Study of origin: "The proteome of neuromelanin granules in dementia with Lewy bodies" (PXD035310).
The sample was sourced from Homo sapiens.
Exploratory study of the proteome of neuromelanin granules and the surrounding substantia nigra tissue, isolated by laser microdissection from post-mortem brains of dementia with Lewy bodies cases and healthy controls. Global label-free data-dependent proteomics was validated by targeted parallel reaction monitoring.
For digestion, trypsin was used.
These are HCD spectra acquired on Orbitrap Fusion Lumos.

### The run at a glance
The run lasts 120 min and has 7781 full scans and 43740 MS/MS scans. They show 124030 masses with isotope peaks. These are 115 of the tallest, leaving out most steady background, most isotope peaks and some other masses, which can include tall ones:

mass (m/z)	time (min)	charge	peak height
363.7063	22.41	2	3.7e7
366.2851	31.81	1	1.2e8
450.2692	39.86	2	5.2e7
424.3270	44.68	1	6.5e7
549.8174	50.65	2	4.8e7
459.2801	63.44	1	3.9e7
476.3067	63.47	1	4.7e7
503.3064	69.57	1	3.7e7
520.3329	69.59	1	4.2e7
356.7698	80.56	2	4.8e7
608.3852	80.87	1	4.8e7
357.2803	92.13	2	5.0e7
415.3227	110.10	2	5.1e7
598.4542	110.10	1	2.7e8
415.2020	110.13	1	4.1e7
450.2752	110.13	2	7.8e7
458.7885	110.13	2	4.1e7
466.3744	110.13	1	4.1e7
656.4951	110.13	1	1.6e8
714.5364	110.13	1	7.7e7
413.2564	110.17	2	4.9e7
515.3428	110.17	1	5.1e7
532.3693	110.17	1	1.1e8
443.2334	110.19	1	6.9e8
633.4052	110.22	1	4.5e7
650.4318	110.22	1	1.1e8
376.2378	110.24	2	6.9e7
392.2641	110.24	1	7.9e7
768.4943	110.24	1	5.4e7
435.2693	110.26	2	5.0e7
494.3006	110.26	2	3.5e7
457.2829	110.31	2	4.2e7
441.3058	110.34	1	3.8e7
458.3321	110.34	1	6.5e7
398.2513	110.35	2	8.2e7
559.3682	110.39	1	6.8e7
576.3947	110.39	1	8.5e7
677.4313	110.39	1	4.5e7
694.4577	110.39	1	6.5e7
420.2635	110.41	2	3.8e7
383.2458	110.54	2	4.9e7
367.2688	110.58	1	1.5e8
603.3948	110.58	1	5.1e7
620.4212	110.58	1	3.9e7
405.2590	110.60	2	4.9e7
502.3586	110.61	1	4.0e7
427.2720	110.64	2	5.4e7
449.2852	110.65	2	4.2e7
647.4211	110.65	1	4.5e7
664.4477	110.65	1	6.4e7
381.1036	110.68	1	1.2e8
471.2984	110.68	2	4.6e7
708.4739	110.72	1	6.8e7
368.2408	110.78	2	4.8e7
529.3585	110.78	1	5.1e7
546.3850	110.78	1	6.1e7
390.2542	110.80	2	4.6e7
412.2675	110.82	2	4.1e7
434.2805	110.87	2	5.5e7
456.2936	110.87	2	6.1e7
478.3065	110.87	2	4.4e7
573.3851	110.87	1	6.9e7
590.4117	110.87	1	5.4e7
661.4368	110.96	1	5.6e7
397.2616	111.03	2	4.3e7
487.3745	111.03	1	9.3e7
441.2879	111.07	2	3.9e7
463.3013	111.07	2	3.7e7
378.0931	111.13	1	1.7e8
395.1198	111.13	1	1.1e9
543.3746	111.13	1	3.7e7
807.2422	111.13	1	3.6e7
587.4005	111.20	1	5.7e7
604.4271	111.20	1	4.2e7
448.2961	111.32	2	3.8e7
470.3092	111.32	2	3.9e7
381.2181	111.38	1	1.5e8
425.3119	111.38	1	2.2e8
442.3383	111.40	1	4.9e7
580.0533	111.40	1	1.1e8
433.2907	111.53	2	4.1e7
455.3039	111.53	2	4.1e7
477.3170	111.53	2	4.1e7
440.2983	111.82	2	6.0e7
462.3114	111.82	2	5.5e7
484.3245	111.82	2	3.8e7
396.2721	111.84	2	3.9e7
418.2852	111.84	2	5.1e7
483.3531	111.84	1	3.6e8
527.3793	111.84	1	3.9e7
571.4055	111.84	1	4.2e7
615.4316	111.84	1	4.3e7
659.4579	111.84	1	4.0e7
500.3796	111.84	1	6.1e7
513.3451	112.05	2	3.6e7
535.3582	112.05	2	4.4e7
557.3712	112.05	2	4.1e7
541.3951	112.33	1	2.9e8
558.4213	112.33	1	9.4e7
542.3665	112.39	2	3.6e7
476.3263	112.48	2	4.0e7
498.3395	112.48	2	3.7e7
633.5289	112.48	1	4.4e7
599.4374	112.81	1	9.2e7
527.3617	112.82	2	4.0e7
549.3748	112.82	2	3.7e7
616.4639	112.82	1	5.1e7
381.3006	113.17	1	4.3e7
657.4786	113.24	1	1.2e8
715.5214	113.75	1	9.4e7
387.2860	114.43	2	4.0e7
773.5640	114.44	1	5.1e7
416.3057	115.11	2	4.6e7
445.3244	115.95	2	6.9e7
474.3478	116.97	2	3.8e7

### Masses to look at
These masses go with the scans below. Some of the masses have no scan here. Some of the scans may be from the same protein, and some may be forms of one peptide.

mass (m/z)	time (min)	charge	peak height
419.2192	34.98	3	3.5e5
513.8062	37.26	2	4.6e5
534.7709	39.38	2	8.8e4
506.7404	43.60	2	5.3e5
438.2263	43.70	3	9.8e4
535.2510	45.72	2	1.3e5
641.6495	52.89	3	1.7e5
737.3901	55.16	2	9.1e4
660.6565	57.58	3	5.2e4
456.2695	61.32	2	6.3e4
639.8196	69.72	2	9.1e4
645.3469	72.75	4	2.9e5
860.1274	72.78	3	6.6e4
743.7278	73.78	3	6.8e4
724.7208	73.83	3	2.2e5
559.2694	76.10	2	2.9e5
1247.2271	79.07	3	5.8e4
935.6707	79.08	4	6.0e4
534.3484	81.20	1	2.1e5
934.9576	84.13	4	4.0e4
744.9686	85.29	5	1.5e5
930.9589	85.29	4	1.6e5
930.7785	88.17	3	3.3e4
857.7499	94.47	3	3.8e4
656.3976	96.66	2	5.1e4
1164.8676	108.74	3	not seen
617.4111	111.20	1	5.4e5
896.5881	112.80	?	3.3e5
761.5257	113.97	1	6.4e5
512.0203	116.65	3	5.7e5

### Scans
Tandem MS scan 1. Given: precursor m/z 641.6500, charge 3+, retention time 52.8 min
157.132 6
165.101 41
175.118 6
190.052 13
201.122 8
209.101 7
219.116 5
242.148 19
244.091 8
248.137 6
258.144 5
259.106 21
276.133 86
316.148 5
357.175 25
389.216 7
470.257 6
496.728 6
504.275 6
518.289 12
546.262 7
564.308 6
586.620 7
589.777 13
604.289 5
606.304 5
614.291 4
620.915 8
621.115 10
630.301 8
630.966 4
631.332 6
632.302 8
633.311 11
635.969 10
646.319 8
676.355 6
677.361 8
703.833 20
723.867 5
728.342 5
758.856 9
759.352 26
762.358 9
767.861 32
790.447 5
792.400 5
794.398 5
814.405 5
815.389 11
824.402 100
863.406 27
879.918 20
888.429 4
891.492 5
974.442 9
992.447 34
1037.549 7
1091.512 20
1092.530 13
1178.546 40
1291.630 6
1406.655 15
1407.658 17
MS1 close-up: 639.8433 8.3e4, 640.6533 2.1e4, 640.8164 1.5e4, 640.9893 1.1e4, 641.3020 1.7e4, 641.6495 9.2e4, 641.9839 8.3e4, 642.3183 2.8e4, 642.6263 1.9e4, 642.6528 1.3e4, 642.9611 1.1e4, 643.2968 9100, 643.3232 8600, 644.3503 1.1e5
Interpretation: FQIQDISVETEDNKEK (firm)
From: Spectrin beta chain, non-erythrocytic 1 (SPTBN1, Q01082) (or a close relative)
Assignments:
- internal IS, 201.122
- internal QI, 242.148
- internal QD, 244.091
- a2, 248.137
- y2-H2O, 258.144
- b2-NH3, 259.106
- b2, 276.133
- internal DIS, 316.148
- internal IQD, 357.175
- b3, 389.216
- internal IQDI, 470.257
- y8++, 496.728
- y4, 518.289
- y9++, 546.262
- y10++, 589.777
- b5-H2O, 614.291
- b5, 632.302
- y5, 633.311
- precursor-NH3+++, 635.969
- y11++, 646.319
- y12++, 703.833
- y13-H2O++, 758.856
- y13-NH3++, 759.352
- y6, 762.358
- y13++, 767.861
- b7-H2O, 814.405
- b7-NH3, 815.389
- y7, 863.406
- y15++, 888.429
- y8-H2O, 974.442
- y8, 992.447
- y9, 1091.512
- y10, 1178.546
- y11, 1291.630
- y12, 1406.655
- y12 isotope, 1407.658

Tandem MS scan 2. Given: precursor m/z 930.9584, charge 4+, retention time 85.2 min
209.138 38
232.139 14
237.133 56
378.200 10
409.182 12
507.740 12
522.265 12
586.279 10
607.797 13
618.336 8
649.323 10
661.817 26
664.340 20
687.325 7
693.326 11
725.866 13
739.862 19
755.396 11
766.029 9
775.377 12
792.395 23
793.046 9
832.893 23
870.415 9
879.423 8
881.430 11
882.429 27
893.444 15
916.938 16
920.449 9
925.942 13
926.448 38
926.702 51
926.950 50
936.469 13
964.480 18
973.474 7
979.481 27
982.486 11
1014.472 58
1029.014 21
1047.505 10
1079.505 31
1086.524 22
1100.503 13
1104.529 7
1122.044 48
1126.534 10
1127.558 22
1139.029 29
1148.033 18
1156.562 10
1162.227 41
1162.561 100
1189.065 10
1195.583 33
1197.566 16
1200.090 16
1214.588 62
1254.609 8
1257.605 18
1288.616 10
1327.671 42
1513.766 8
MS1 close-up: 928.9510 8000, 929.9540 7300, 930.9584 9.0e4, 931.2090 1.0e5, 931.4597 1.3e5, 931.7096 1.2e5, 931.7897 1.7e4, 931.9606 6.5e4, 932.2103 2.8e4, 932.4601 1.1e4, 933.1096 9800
Interpretation: HVGDLGNVTADKDGVADVSIEDSVISLSGDHC(cam)IIGR (firm)
From: Superoxide dismutase [Cu-Zn] (SOD1, P00441)
Assignments:
- a2, 209.138
- y2, 232.139
- b2, 237.133
- y6++, 378.200
- b4, 409.182
- y9++, 507.740
- b5, 522.265
- y11++, 607.797
- y5, 618.336
- b13++, 661.817
- y12++, 664.340
- b7, 693.326
- b15++, 739.862
- y6, 755.396
- b16++, 775.377
- b8, 792.395
- b17++, 832.893
- y7, 870.415
- y16++, 879.423
- y25+++, 881.430
- b18++, 882.429
- b9, 893.444
- b19-H2O++, 916.938
- b19++, 925.942
- precursor-H2O++++, 926.448
- precursor-NH3++++, 926.702
- precursor-NH3++++ isotope, 926.950
- b10, 964.480
- b20-H2O++, 973.474
- y18++, 979.481
- b20++, 982.486
- y9, 1014.472
- y19++, 1029.014
- b11, 1079.505
- y20++, 1086.524
- y21++, 1122.044
- y10, 1127.558
- b23-H2O++, 1139.029
- b23++, 1148.033
- y34+++, 1162.227
- y34+++ isotope, 1162.561
- b24++, 1197.566
- y23++, 1200.090
- y11, 1214.588
- y24++, 1257.605
- b26-H2O++, 1288.616
- y12, 1327.671
- y14, 1513.766

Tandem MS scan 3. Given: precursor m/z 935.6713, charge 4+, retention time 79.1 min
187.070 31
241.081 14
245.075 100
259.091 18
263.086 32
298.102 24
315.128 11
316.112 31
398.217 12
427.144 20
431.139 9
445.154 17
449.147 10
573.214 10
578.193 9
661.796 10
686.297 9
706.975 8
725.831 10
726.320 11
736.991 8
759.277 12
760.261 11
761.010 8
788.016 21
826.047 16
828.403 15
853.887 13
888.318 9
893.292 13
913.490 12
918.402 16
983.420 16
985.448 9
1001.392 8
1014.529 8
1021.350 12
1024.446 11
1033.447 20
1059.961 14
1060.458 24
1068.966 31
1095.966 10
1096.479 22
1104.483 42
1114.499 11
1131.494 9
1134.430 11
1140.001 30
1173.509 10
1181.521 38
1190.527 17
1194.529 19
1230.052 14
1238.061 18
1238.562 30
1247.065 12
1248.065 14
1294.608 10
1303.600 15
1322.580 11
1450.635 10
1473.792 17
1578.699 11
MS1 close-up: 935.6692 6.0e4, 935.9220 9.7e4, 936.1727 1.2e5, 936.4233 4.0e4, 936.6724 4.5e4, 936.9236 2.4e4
Interpretation: AAC(cam)EQLHQQQQQQQEETAAATLLLQGEEEGEED (firm)
From: Transcriptional activator protein Pur-alpha (PURA, Q00577)
Assignments:
- internal GE, 187.070
- internal EE-H2O, 241.081
- y2-H2O, 245.075
- internal EE, 259.091
- y2, 263.086
- internal GEE-H2O, 298.102
- internal QGE, 315.128
- internal GEE, 316.112
- y4-H2O, 431.139
- internal GEEE, 445.154
- y4, 449.147
- y5, 578.193
- b11++, 661.796
- b12++, 725.831
- b14++, 853.887
- y8, 893.292
- b15++, 918.402
- y9, 1021.350
- b17-H2O++, 1024.446
- b17++, 1033.447
- b18-H2O++, 1059.961
- b18-NH3++, 1060.458
- b18++, 1068.966
- b19-NH3++, 1095.966
- b19++, 1104.483
- b20-NH3++, 1131.494
- y10, 1134.430
- b20++, 1140.001
- b21-H2O++, 1181.521
- b21++, 1190.527
- b10, 1194.529
- b22-H2O++, 1238.061
- b22-NH3++, 1238.562
- b22++, 1247.065
- b23-H2O++, 1294.608
- b23++, 1303.600
- b11, 1322.580
- b12, 1450.635
- b13, 1578.699

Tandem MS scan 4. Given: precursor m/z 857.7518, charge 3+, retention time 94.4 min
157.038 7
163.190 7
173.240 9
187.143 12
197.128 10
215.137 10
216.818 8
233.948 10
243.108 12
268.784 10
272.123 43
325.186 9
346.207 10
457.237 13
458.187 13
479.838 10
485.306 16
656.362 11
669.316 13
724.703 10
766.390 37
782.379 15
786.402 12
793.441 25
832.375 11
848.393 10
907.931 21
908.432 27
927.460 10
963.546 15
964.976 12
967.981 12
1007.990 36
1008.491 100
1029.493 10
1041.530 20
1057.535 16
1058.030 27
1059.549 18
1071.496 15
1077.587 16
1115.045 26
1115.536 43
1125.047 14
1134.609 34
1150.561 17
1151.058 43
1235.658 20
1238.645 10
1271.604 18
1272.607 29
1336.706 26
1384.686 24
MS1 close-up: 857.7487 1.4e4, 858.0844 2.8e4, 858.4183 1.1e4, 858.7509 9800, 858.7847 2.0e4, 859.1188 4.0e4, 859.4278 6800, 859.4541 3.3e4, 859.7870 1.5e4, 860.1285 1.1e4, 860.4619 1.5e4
Interpretation: DGVADVSIEDSVISLSGDH(cam)C(cam)IIGR (speculative) / DGVADVSIEDSVISLSGD(cam)HC(cam)IIGR (speculative)
From: Superoxide dismutase [Cu-Zn] (SOD1, P00441), if the peptide is right
Assignments, taking the likeliest candidate:
- b3, 272.123
- b5, 458.187
- y16++, 907.931
- y16++ isotope, 908.432
- y7, 927.460
- y18++, 1007.990
- y19++, 1057.535
- y19++ isotope, 1058.030
- y9, 1071.496
- y20++, 1115.045
- y21++, 1150.561
- y21++ isotope, 1151.058
- y11, 1271.604
- y12, 1384.686

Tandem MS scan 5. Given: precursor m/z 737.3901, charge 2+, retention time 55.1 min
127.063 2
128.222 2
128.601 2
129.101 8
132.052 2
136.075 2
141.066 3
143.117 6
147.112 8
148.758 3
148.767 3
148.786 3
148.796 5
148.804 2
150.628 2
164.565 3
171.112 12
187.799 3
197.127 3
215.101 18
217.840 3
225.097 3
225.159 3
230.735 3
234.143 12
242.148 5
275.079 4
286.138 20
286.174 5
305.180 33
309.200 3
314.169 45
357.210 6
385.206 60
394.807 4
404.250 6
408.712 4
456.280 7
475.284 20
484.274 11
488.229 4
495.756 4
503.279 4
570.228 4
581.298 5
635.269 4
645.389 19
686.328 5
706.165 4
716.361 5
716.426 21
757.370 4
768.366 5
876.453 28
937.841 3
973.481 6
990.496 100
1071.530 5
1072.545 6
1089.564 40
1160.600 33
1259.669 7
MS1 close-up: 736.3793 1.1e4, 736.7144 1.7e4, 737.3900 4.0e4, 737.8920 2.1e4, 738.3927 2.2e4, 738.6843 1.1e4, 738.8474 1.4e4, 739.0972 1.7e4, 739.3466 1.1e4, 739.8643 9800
Interpretation: VDVAVNC(cam)AGIAVASK (firm)
From: 3-hydroxyacyl-CoA dehydrogenase type-2 (HSD17B10, Q99714)
Assignments:
- y1-H2O, 129.101
- internal VA-CO, 143.117
- y1, 147.112
- internal VA, 171.112
- b2, 215.101
- y2, 234.143
- internal AGI, 242.148
- internal NC(cam), 275.079
- internal DVA, 286.138
- a3, 286.174
- y3, 305.180
- b3, 314.169
- a4, 357.210
- b4, 385.206
- y4, 404.250
- a5, 456.280
- y5, 475.284
- b5, 484.274
- y10++, 495.756
- y7, 645.389
- y8, 716.426
- y9, 876.453
- y10, 990.496
- y11-NH3, 1072.545
- y11, 1089.564
- y12, 1160.600
- y13, 1259.669

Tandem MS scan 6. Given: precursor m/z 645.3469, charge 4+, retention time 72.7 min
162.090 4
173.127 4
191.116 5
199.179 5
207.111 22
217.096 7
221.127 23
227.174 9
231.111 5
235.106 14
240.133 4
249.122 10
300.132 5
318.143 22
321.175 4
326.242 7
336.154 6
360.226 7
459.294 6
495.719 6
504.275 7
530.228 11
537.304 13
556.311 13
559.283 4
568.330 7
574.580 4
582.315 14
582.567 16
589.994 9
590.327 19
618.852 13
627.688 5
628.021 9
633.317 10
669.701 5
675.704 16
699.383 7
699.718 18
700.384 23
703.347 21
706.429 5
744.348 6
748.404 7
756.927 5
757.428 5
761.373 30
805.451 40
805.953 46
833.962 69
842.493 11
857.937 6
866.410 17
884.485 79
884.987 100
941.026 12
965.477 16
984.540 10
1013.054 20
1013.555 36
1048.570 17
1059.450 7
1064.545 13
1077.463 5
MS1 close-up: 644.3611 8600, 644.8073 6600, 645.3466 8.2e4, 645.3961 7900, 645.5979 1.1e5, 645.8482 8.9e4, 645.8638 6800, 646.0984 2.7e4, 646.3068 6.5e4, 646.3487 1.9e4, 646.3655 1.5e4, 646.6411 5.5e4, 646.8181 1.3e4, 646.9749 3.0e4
Interpretation: FSTFAGSITGPLYTHRPPITISSK (firm)
From: Neurofilament medium polypeptide (NEFM, P07197)
Assignments:
- a2, 207.111
- b2-H2O, 217.096
- internal TF-CO, 221.127
- internal TF-H2O, 231.111
- b2, 235.106
- internal TF, 249.122
- b3-H2O, 318.143
- y3, 321.175
- b3, 336.154
- y14+++, 537.304
- y15+++, 556.311
- y10++, 568.330
- y16+++, 589.994
- y11++, 618.852
- y17+++, 627.688
- y17+++ isotope, 628.021
- y19+++, 675.704
- y20+++, 699.383
- y12++, 700.384
- y21+++, 748.404
- y13++, 756.927
- y13++ isotope, 757.428
- y14++, 805.451
- y14++ isotope, 805.953
- y15++, 833.962
- y8, 842.493
- y16++, 884.485
- y16++ isotope, 884.987
- y17++, 941.026
- y18++, 984.540
- y19++, 1013.054
- y19++ isotope, 1013.555
- y20++, 1048.570
- b20-NH3++, 1064.545

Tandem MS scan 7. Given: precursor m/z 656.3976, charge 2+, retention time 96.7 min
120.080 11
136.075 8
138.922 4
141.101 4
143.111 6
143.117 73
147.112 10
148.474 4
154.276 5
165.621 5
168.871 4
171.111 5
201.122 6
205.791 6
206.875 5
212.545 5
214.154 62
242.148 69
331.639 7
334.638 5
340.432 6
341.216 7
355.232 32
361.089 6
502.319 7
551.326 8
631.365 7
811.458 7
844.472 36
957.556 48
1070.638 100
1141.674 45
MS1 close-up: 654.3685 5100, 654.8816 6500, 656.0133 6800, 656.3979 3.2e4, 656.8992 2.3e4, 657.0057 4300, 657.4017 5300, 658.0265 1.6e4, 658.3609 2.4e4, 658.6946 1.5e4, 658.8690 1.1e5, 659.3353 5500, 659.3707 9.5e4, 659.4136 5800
Interpretation: (cam)-IALLNVELELK (fair)
From: T-complex protein 1 subunit eta (CCT7, Q99832), if the peptide is right
Assignments:
- a1, 143.117
- y1, 147.112
- b1, 171.111
- a2, 214.154
- b2, 242.148
- internal LLN, 341.216
- b3, 355.232
- y4, 502.319
- y5, 631.365
- y7, 844.472
- y8, 957.556
- y9, 1070.638
- y10, 1141.674

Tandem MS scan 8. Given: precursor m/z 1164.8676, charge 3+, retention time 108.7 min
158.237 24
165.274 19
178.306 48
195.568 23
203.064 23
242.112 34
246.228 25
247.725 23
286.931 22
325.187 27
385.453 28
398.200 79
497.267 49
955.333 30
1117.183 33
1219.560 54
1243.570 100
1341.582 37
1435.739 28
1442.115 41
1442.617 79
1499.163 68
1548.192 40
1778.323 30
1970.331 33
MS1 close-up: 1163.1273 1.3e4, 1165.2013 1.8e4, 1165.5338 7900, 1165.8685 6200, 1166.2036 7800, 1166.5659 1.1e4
Interpretation: (cam)-SPGVVISDDEPGYDLDLFC(cam)IPNHYAEDLER (speculative)
From: Hypoxanthine-guanine phosphoribosyltransferase (HPRT1, P00492), if the peptide is right
Assignments:
- b2, 242.112
- internal IPN, 325.187
- b4, 398.200
- b5, 497.267
- y10, 1243.570
- y24++, 1442.115
- y24++ isotope, 1442.617
- y26++, 1548.192

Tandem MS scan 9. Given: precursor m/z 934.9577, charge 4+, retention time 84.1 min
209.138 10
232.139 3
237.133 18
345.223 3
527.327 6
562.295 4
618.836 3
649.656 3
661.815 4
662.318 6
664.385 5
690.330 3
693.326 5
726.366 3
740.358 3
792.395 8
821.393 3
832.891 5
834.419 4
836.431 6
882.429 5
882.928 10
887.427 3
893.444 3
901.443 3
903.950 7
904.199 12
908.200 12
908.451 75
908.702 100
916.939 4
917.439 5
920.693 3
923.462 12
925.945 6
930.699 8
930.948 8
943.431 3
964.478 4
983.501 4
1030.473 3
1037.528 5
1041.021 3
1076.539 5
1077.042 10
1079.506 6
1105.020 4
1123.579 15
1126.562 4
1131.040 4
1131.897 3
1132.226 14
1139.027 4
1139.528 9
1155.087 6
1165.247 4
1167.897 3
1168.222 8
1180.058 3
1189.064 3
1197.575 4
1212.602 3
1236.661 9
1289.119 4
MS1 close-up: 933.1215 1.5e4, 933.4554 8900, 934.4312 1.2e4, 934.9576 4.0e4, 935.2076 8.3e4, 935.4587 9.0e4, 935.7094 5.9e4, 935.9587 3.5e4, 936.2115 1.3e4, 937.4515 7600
Interpretation: HVGDLGNVTADKDGVADVSIEDSVISLSGDH(ox)C(cam)IIGR (speculative)
From: Superoxide dismutase [Cu-Zn] (SOD1, P00441), if the peptide is right
Assignments:
- a2, 209.138
- y2, 232.139
- b2, 237.133
- y3, 345.223
- b13++, 661.815
- b14++, 690.330
- b7, 693.326
- b8, 792.395
- b17++, 832.891
- b18++, 882.429
- b18++ isotope, 882.928
- y16++, 887.427
- b9, 893.444
- b19-H2O++, 916.939
- b19-NH3++, 917.439
- b19++, 925.945
- precursor-NH3++++, 930.699
- precursor-NH3++++ isotope, 930.948
- y8, 943.431
- b10, 964.478
- y9, 1030.473
- b11, 1079.506
- b23-H2O++, 1139.027
- b23-NH3++, 1139.528
- b24-NH3++, 1189.064
- b24++, 1197.575
- b26-NH3++, 1289.119

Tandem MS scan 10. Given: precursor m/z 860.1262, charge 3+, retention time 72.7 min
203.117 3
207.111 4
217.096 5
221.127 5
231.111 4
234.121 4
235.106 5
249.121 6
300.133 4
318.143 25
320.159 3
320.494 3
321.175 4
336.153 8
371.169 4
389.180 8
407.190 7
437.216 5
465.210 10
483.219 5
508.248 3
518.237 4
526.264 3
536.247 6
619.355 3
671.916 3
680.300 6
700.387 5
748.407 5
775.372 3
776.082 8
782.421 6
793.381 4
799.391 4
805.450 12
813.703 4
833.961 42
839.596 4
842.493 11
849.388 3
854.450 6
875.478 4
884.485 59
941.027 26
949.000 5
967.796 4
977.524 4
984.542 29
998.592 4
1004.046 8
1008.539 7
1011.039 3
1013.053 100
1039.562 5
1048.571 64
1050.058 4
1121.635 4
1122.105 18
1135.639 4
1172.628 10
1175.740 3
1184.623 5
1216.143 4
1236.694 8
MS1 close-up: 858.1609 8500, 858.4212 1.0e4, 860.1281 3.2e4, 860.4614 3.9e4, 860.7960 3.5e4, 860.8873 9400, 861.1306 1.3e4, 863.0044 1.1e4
The same neutral mass as scan 6, in a different charge state and at about the same time. Recurring here: that scan's y12++, y14++, y15++, y16++, y17++, y18++, y19++ and y20++.
Interpretation: FSTFAGSITGPLYTHRPPITISSK (firm)
From: Neurofilament medium polypeptide (NEFM, P07197)
Assignments:
- a2, 207.111
- b2-H2O, 217.096
- internal TF-CO, 221.127
- internal TF-H2O, 231.111
- b2, 235.106
- internal TF, 249.121
- b3-H2O, 318.143
- internal TFA, 320.159
- y3, 321.175
- b3, 336.153
- internal STFA, 407.190
- b4-H2O, 465.210
- b4, 483.219
- b5-H2O, 536.247
- b7-H2O, 680.300
- y12++, 700.387
- y13-NH3++, 748.407
- b8-H2O, 793.381
- y14++, 805.450
- y15++, 833.961
- y8, 842.493
- precursor-NH3+++, 854.450
- y16-H2O++, 875.478
- y16++, 884.485
- y17++, 941.027
- y18++, 984.542
- y9, 998.592
- y19-H2O++, 1004.046
- y19++, 1013.053
- y20-H2O++, 1039.562
- y20++, 1048.571
- y21++, 1122.105
- y22++, 1172.628
- y23++, 1216.143
- y11, 1236.694

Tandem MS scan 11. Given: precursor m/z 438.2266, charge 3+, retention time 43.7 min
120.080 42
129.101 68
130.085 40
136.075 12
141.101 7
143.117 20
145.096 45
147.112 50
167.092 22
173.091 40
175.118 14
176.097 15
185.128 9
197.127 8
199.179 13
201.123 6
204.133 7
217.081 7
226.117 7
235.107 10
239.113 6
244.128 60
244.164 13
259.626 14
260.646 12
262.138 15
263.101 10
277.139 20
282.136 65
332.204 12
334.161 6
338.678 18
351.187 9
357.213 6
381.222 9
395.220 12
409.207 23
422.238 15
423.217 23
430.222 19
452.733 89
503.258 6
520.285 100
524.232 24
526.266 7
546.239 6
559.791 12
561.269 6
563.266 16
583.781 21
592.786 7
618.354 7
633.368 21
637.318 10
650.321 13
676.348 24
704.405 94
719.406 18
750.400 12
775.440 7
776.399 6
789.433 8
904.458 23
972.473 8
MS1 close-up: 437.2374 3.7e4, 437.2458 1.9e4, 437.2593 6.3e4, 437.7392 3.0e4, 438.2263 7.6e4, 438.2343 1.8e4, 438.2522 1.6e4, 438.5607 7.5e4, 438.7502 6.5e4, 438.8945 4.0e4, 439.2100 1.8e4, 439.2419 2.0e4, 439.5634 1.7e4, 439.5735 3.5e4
Interpretation: (cam)-HRPDLIDFDK (tentative) / H(cam)RPDLIDFDK (speculative)
From: Spectrin beta chain, non-erythrocytic 1 (SPTBN1, Q01082) (or a close relative)
Assignments, taking the likeliest candidate:
- Imm-F, 120.080
- y1-H2O, 129.101
- y1-NH3, 130.085
- y1, 147.112
- a1, 167.092
- b2++, 176.097
- internal DF-CO, 235.107
- y2-H2O, 244.128
- y2, 262.138
- internal DF, 263.101
- b4++, 282.136
- b2-NH3, 334.161
- b5++, 338.678
- b2, 351.187
- b6++, 395.220
- y3, 409.207
- b7++, 452.733
- y4, 524.232
- b8++, 526.266
- b4-NH3, 546.239
- y9++, 559.791
- b4, 563.266
- b9++, 583.781
- y5, 637.318
- b5, 676.348
- y6, 750.400
- b6, 789.433
- b7, 904.458

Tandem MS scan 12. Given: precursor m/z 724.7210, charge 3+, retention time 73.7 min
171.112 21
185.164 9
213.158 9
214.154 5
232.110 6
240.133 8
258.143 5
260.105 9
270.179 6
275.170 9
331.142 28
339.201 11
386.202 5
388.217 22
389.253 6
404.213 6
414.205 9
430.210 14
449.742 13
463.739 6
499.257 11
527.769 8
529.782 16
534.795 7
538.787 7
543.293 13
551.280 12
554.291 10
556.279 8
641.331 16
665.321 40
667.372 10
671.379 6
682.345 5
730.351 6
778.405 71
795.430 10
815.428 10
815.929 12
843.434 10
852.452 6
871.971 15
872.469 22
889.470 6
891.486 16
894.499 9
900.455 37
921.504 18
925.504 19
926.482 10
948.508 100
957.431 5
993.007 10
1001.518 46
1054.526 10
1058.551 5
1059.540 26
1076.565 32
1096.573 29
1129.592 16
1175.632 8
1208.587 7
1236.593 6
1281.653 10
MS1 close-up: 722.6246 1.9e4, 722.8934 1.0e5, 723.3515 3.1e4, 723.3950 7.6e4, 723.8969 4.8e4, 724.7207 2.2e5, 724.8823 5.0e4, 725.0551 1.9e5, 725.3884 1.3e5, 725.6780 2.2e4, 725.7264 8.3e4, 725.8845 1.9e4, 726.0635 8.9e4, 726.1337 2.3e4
Interpretation: AVC(cam)VLKGDGPVQGIINFEQK (firm)
From: Superoxide dismutase [Cu-Zn] (SOD1, P00441)
Assignments:
- b2, 171.112
- internal VL-CO, 185.164
- internal VL, 213.158
- internal VC(cam)-CO, 232.110
- y2-NH3, 258.143
- internal VC(cam), 260.105
- y2, 275.170
- b3, 331.142
- y3-H2O, 386.202
- y3, 404.213
- b4, 430.210
- b10++, 499.257
- y9-H2O++, 529.782
- y9++, 538.787
- b5, 543.293
- y4, 551.280
- b13++, 641.331
- y5, 665.321
- y6, 778.405
- y15++, 815.428
- y15++ isotope, 815.929
- b8, 843.434
- y16++, 871.971
- y16++ isotope, 872.469
- y7, 891.486
- b9, 900.455
- y17++, 921.504
- y8, 948.508
- y18-NH3++, 993.007
- y18++, 1001.518
- y9-H2O, 1058.551
- y9-NH3, 1059.540
- y9, 1076.565
- b11, 1096.573
- y10, 1175.632
- b13, 1281.653

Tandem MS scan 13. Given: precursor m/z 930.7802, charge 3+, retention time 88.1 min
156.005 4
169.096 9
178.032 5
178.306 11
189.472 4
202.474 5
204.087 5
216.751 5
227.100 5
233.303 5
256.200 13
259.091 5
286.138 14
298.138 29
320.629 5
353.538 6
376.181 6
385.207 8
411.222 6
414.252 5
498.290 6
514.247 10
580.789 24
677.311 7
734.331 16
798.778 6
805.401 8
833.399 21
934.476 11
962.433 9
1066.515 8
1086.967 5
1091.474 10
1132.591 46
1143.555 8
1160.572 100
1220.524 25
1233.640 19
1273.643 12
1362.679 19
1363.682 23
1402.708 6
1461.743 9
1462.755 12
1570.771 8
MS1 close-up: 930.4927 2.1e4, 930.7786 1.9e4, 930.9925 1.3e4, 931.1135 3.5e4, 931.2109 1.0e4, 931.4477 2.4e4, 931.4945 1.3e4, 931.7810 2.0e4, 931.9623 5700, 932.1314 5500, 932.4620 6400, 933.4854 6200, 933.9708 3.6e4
Interpretation: (cam)-LIDDYGVEEEPAELPEGTSLTVDNK (fair)
From: Transcriptional activator protein Pur-alpha (PURA, Q00577), if the peptide is right
Assignments:
- internal PA, 169.096
- internal EP, 227.100
- a2, 256.200
- internal EE, 259.091
- internal GVE, 286.138
- internal EPA, 298.138
- y3, 376.181
- internal PAEL, 411.222
- b4, 514.247
- y11++, 580.789
- b5, 677.311
- b6, 734.331
- a7, 805.401
- b7, 833.399
- y9, 934.476
- b8, 962.433
- b9, 1091.474
- y11-NH3, 1143.555
- y11, 1160.572
- b10, 1220.524
- y12, 1273.643
- y13, 1402.708
- y15, 1570.771

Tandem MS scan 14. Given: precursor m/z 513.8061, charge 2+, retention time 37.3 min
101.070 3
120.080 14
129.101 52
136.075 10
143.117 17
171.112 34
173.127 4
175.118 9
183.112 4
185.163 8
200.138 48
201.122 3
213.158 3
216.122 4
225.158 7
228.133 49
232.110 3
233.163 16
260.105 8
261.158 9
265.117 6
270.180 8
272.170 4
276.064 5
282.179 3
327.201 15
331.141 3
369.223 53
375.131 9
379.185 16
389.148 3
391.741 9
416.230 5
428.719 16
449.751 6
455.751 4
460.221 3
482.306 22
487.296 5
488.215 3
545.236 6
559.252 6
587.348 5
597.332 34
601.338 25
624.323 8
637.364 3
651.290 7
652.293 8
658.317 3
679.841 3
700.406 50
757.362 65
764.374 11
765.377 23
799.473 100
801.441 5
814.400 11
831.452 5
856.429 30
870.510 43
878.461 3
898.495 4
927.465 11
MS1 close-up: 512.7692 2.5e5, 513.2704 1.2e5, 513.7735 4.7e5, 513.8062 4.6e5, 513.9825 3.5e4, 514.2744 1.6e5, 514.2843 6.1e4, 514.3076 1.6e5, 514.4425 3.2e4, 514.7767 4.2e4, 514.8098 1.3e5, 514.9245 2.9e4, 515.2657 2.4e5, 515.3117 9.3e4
Interpretation: (cam)-VAVVNQIAR (fair)
From: Spectrin beta chain, non-erythrocytic 1 (SPTBN1, Q01082), if the peptide is right
Assignments:
- Imm-Q, 101.070
- a1, 129.101
- internal AV-CO, 143.117
- internal AV, 171.112
- y1, 175.118
- a2, 200.138
- b2, 228.133
- internal AVV, 270.180
- b3, 327.201
- y4, 487.296
- y5, 601.338
- y6, 700.406
- y7, 799.473
- y8, 870.510

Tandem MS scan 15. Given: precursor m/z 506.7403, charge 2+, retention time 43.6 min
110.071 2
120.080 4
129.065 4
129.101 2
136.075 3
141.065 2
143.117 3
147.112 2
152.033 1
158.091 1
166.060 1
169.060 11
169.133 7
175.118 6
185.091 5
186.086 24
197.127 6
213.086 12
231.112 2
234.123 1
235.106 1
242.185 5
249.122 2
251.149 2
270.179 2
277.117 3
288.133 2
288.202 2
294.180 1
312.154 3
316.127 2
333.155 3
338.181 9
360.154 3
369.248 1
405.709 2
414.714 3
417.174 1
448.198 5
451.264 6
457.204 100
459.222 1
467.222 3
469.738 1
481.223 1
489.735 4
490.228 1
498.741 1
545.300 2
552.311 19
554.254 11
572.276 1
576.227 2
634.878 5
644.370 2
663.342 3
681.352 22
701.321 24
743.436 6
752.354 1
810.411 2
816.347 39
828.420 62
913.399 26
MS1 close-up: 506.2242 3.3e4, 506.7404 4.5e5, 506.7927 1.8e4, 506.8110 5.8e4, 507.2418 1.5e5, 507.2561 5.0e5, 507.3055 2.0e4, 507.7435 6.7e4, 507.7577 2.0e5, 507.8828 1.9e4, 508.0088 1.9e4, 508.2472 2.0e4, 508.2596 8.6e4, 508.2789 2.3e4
Interpretation: VPDFSEYR (firm)
From: Cytochrome b-c1 complex subunit Rieske, mitochondrial (UQCRFS1, P47985) (or a close relative)
Assignments:
- Imm-F, 120.080
- Imm-Y, 136.075
- y1-NH3, 158.091
- a2, 169.133
- y1, 175.118
- internal PD-CO, 185.091
- b2, 197.127
- internal PD, 213.086
- internal FS, 235.106
- b3, 312.154
- y2, 338.181
- internal PDF, 360.154
- y7-H2O++, 448.198
- y7++, 457.204
- b4, 459.222
- y3, 467.222
- y4, 554.254
- internal PDFSE, 576.227
- y5, 701.321
- y6, 816.347
- y7, 913.399
Probably co-isolated: GQFETYLR [z=2] - b2 186.086, y2 288.202, b3 333.155, y3 451.264, y4 552.311, y5 681.352, y6 828.420

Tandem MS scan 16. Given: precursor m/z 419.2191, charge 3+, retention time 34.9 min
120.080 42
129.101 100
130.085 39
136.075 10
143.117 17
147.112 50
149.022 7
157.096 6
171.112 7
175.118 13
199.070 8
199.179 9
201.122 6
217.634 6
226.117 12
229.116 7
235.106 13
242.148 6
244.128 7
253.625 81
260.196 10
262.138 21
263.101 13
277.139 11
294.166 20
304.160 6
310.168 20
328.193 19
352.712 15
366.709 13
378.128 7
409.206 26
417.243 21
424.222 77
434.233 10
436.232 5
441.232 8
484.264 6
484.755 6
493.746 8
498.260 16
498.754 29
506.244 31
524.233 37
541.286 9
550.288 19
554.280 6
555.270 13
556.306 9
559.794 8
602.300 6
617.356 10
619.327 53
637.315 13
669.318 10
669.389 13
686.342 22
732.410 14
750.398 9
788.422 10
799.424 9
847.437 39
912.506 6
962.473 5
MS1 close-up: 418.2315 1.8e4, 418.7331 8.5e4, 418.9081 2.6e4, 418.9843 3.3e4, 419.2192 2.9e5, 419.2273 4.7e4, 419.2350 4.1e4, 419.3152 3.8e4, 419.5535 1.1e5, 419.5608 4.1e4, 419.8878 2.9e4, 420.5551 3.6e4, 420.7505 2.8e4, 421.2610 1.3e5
Interpretation: HRPDLIDFDK (firm)
From: Spectrin beta chain, non-erythrocytic 1 (SPTBN1, Q01082) (or a close relative)
Assignments:
- Imm-F, 120.080
- y1-H2O, 129.101
- y1-NH3, 130.085
- y1, 147.112
- internal DL-CO, 201.122
- internal DL, 229.116
- internal DF-CO, 235.106
- y2-H2O, 244.128
- b4++, 253.625
- y2, 262.138
- internal DF, 263.101
- b2-NH3, 277.139
- b2, 294.166
- b5++, 310.168
- b6++, 366.709
- internal DFD, 378.128
- y3, 409.206
- b7++, 424.222
- b4, 506.244
- y4, 524.233
- internal PDLID, 554.280
- b9++, 555.270
- y9++, 559.794
- b5-NH3, 602.300
- b5, 619.327
- y5, 637.315
- b6, 732.410
- y6, 750.398
- b7, 847.437
- y8, 962.473

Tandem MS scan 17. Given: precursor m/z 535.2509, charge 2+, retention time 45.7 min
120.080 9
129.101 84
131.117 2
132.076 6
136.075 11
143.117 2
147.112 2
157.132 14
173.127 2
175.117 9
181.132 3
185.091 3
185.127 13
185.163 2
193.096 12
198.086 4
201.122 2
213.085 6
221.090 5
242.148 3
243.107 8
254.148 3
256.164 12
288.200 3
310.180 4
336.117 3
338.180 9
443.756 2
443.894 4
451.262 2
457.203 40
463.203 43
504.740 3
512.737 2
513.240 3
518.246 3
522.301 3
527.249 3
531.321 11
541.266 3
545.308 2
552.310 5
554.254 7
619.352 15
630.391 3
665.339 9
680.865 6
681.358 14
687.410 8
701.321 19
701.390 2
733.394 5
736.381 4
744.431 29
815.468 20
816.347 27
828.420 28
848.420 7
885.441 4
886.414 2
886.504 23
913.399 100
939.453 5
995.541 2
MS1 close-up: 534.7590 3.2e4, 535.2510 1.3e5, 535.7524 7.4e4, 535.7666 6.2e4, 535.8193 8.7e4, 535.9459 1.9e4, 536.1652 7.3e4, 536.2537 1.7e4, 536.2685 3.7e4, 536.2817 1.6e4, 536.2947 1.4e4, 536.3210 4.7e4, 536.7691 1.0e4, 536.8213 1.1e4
Against scan 15, this peptide measures about 57.02 Da heavier. Shared peaks include that scan's y1, y2, y4, y5, y6, y7 and y7++. Shifted by that mass: scan 15's b2 to 254.148.
Interpretation: (cam)-VPDFSEYR (good)
From: Cytochrome b-c1 complex subunit Rieske, mitochondrial (UQCRFS1, P47985) (or a close relative)
Assignments:
- Imm-F, 120.080
- a1, 129.101
- Imm-Y, 136.075
- y1, 175.117
- internal PD-CO, 185.091
- internal PD, 213.085
- b2, 254.148
- y2, 338.180
- y7++, 457.203
- y4, 554.254
- y5, 701.321
- y6, 816.347
- y7, 913.399

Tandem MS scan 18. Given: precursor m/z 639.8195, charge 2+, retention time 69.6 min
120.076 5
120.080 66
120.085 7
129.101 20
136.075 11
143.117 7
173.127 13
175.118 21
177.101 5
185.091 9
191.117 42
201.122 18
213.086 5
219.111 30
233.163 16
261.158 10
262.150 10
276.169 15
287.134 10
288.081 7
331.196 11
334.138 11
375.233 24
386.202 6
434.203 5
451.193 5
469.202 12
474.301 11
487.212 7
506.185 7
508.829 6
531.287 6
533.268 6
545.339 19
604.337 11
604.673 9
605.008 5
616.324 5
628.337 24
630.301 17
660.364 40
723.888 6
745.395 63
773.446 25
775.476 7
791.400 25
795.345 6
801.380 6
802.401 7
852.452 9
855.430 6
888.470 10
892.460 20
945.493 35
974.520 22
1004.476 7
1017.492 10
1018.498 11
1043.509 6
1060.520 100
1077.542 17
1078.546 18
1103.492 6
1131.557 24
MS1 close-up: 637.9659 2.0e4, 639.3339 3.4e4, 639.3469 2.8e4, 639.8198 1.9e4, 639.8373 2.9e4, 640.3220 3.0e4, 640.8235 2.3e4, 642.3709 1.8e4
Interpretation: FADGDLDAVLSR (firm)
From: Cytosolic 10-formyltetrahydrofolate dehydrogenase (ALDH1L1, O75891)
Assignments:
- Imm-F, 120.080
- internal LS-CO, 173.127
- y1, 175.118
- a2, 191.117
- internal LS, 201.122
- b2, 219.111
- y2, 262.150
- internal DGD, 288.081
- b3, 334.138
- y3, 375.233
- y4, 474.301
- b5, 506.185
- y5, 545.339
- y6, 660.364
- y7, 773.446
- y8, 888.470
- y9, 945.493
- y10, 1060.520
- y11, 1131.557
Probably co-isolated: IFNTWLGDPSK [z=2] - b2 261.158, y3 331.196, y6 616.324, y7 802.401, y9 1017.492

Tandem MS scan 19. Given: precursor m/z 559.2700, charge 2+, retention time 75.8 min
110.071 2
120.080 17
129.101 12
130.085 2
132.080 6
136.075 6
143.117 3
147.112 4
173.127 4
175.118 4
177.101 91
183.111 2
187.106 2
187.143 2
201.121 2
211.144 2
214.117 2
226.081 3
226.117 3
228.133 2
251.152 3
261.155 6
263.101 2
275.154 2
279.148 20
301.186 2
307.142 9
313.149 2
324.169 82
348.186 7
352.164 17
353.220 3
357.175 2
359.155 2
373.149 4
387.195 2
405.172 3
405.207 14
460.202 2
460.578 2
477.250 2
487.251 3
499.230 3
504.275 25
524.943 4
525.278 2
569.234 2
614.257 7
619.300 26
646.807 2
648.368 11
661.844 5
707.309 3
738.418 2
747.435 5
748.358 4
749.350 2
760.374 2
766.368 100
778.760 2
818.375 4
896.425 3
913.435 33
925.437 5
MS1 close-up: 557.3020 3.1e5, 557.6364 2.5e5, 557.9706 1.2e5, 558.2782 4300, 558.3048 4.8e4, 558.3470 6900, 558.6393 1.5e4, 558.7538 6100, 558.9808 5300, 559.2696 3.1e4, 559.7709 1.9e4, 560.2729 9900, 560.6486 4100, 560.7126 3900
Interpretation: (cam)-FFFDVGSNK (good)
From: Transcriptional activator protein Pur-alpha (PURA, Q00577)
Assignments:
- Imm-F, 120.080
- y1-H2O, 129.101
- y1-NH3, 130.085
- y1, 147.112
- a1, 177.101
- y2, 261.155
- internal FD, 263.101
- a2, 324.169
- y3, 348.186
- b2, 352.164
- internal DVGS, 359.155
- y4-H2O, 387.195
- y4, 405.207
- y5-NH3, 487.251
- b3, 499.230
- y5, 504.275
- b4, 614.257
- y6, 619.300
- y7-H2O, 748.358
- y7, 766.368
- y8, 913.435

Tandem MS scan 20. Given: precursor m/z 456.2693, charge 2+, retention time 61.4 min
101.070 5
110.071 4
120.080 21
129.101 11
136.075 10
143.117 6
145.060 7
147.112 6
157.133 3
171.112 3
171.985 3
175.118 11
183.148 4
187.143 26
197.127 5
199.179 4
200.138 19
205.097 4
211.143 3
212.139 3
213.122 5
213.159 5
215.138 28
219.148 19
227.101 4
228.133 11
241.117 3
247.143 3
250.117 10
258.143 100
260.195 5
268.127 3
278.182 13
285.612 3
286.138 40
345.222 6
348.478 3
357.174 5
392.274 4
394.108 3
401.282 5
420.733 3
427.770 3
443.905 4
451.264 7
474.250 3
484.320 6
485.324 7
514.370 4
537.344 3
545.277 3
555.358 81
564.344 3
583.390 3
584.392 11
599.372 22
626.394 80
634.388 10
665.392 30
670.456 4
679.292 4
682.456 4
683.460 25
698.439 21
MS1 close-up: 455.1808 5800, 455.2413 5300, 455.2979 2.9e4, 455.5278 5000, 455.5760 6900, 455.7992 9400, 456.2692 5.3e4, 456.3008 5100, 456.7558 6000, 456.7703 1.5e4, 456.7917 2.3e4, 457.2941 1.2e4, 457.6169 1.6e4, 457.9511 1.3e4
Interpretation: unknown

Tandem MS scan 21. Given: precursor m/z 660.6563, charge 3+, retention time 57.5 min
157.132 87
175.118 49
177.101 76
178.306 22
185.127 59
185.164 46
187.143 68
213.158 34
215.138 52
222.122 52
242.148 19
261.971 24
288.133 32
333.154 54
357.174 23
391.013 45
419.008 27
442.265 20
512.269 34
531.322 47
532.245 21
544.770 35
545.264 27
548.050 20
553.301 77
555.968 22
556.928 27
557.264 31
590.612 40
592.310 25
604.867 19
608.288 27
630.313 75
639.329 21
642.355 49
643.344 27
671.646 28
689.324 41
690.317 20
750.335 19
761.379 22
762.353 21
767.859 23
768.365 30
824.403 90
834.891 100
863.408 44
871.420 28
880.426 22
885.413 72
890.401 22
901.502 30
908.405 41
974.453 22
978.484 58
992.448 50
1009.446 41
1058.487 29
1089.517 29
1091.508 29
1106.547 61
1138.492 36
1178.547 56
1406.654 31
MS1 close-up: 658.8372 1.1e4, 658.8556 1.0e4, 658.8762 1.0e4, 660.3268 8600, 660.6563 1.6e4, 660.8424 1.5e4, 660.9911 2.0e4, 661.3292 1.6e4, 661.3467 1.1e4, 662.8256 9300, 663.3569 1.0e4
Relative to scan 1, the neutral mass is about 57.02 Da heavier. Recurring here: that scan's y6, y7, y8, y9, y10, y12 and y13++. Moved by the same mass: that scan's b2 to 333.154, b5 to 689.324.
Interpretation: (cam)-FQIQDISVETEDNKEK (tentative)
From: Spectrin beta chain, non-erythrocytic 1 (SPTBN1, Q01082) (or a close relative), if the peptide is right
Assignments:
- a1, 177.101
- b2, 333.154
- internal IQD, 357.174
- b4-NH3, 557.264
- b5, 689.324
- y6, 762.353
- y13++, 767.859
- y13++ isotope, 768.365
- y14++, 824.403
- y7, 863.408
- b7-H2O, 871.420
- b15-H2O++, 908.405
- y8, 992.448
- y9, 1091.508
- y10, 1178.547
- y12, 1406.654

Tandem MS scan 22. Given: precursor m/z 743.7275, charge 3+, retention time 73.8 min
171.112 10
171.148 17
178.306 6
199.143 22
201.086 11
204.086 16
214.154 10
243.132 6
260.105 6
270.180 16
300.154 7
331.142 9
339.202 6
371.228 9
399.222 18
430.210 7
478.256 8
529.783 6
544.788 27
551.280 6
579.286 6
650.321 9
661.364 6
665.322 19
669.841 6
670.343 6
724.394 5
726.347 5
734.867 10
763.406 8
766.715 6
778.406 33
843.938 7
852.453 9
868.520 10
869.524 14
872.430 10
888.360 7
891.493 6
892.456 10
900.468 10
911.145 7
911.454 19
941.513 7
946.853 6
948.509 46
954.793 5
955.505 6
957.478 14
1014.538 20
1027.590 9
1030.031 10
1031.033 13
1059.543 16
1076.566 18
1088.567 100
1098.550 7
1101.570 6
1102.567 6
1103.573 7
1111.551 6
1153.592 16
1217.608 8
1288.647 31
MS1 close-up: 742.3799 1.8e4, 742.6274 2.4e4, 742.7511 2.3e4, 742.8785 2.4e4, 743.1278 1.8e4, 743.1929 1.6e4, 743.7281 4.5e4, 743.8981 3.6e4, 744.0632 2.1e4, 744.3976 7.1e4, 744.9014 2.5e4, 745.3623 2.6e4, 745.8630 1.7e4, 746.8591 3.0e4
Interpretation: AVC(cam)VLK(cam)GDGPVQGIINFEQK (tentative) / AVC(cam)VLKGD(cam)GPVQGIINFEQK (speculative)
From: Superoxide dismutase [Cu-Zn] (SOD1, P00441), if the peptide is right
Assignments, taking the likeliest candidate:
- b2, 171.112
- b3, 331.142
- b4, 430.210
- y9-H2O++, 529.783
- y4, 551.280
- y5, 665.322
- b13++, 669.841
- b13++ isotope, 670.343
- y6, 778.406
- y15++, 843.938
- y7, 891.493
- y8, 948.509
- b9, 957.478
- y18++, 1030.031
- y9-NH3, 1059.543
- y9, 1076.566
- b11, 1153.592

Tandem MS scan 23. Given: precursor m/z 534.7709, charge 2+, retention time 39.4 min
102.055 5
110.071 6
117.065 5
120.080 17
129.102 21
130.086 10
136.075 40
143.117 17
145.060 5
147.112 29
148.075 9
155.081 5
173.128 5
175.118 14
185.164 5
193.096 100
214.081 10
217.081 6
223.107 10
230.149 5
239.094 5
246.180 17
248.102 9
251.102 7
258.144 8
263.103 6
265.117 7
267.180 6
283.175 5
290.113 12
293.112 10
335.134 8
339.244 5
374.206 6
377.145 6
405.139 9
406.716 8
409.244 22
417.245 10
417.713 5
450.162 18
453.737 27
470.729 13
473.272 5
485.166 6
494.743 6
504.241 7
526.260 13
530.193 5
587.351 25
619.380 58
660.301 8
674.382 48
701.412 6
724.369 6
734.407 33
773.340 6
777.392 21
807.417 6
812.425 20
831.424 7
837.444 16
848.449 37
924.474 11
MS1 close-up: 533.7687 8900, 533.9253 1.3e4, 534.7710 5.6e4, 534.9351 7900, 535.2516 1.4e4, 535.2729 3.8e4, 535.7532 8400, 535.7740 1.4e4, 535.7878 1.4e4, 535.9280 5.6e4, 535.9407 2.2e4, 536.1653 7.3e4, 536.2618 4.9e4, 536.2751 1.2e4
Interpretation: (cam)-YNDPIYVK (good)
From: AP-2 complex subunit beta (AP2B1, P63010) (or a close relative)
Assignments:
- y1-H2O, 129.102
- y1-NH3, 130.086
- Imm-Y, 136.075
- y1, 147.112
- a1, 193.096
- y2, 246.180
- b2, 335.134
- internal PIY, 374.206
- y3, 409.244
- b3, 450.162
- internal PIYV, 473.272
- precursor-NH3++, 526.260
- y5, 619.380
- b5, 660.301
- y6, 734.407
- y7-NH3, 831.424
- y7, 848.449

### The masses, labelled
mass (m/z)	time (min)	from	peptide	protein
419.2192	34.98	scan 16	HRPDLIDFDK	SPTBN1 (or a close relative)
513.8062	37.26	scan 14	(cam)-VAVVNQIAR (uncertain)	SPTBN1, if the peptide is right
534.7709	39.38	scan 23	(cam)-YNDPIYVK	AP2B1 (or a close relative)
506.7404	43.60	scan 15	VPDFSEYR	UQCRFS1 (or a close relative)
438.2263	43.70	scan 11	(cam)-HRPDLIDFDK (site uncertain)	SPTBN1 (or a close relative)
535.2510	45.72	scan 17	(cam)-VPDFSEYR	UQCRFS1 (or a close relative)
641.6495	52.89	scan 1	FQIQDISVETEDNKEK	SPTBN1 (or a close relative)
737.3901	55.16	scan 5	VDVAVNC(cam)AGIAVASK	HSD17B10
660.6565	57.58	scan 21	(cam)-FQIQDISVETEDNKEK (uncertain)	SPTBN1 (or a close relative), if the peptide is right
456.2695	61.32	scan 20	not assigned	-
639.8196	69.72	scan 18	FADGDLDAVLSR	ALDH1L1
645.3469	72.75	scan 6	FSTFAGSITGPLYTHRPPITISSK	NEFM
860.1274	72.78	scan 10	FSTFAGSITGPLYTHRPPITISSK	NEFM
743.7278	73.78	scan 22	AVC(cam)VLK(cam)GDGPVQGIINFEQK (only a guess)	SOD1, if the peptide is right
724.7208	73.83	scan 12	AVC(cam)VLKGDGPVQGIINFEQK	SOD1
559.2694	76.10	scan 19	(cam)-FFFDVGSNK	PURA
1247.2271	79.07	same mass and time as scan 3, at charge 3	AAC(cam)EQLHQQQQQQQEETAAATLLLQGEEEGEED	PURA
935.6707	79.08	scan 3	AAC(cam)EQLHQQQQQQQEETAAATLLLQGEEEGEED	PURA
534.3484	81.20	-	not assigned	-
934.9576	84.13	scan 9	HVGDLGNVTADKDGVADVSIEDSVISLSGDH(ox)C(cam)IIGR (only a guess)	SOD1, if the peptide is right
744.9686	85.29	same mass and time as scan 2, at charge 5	HVGDLGNVTADKDGVADVSIEDSVISLSGDHC(cam)IIGR	SOD1
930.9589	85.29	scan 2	HVGDLGNVTADKDGVADVSIEDSVISLSGDHC(cam)IIGR	SOD1
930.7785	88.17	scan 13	(cam)-LIDDYGVEEEPAELPEGTSLTVDNK (uncertain)	PURA, if the peptide is right
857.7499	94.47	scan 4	DGVADVSIEDSVISLSGDH(cam)C(cam)IIGR (only a guess)	SOD1, if the peptide is right
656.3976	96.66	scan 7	(cam)-IALLNVELELK (uncertain)	CCT7, if the peptide is right
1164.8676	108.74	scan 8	(cam)-SPGVVISDDEPGYDLDLFC(cam)IPNHYAEDLER (only a guess)	HPRT1, if the peptide is right
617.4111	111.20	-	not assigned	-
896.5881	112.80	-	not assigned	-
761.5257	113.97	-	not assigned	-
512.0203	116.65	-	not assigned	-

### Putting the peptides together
- Scans 1, 11 and 16: 2 peptides of Spectrin beta chain, non-erythrocytic 1 (SPTBN1, Q01082). These scans cover residues 157-172 and 215-224 of its 2364 residues. Each could also come from a close relative. Scans 14 and 21 may belong here too.
- Scans 2 and 12: 2 peptides of Superoxide dismutase [Cu-Zn] (SOD1, P00441). These scans cover residues 5-24 and 81-116 of its 154 residues. Scans 4, 9 and 22 may belong here too.
- Scans 3 and 19: 2 peptides of Transcriptional activator protein Pur-alpha (PURA, Q00577). These scans cover residues 231-239 and 290-322 of its 322 residues. Scan 13 may belong here too.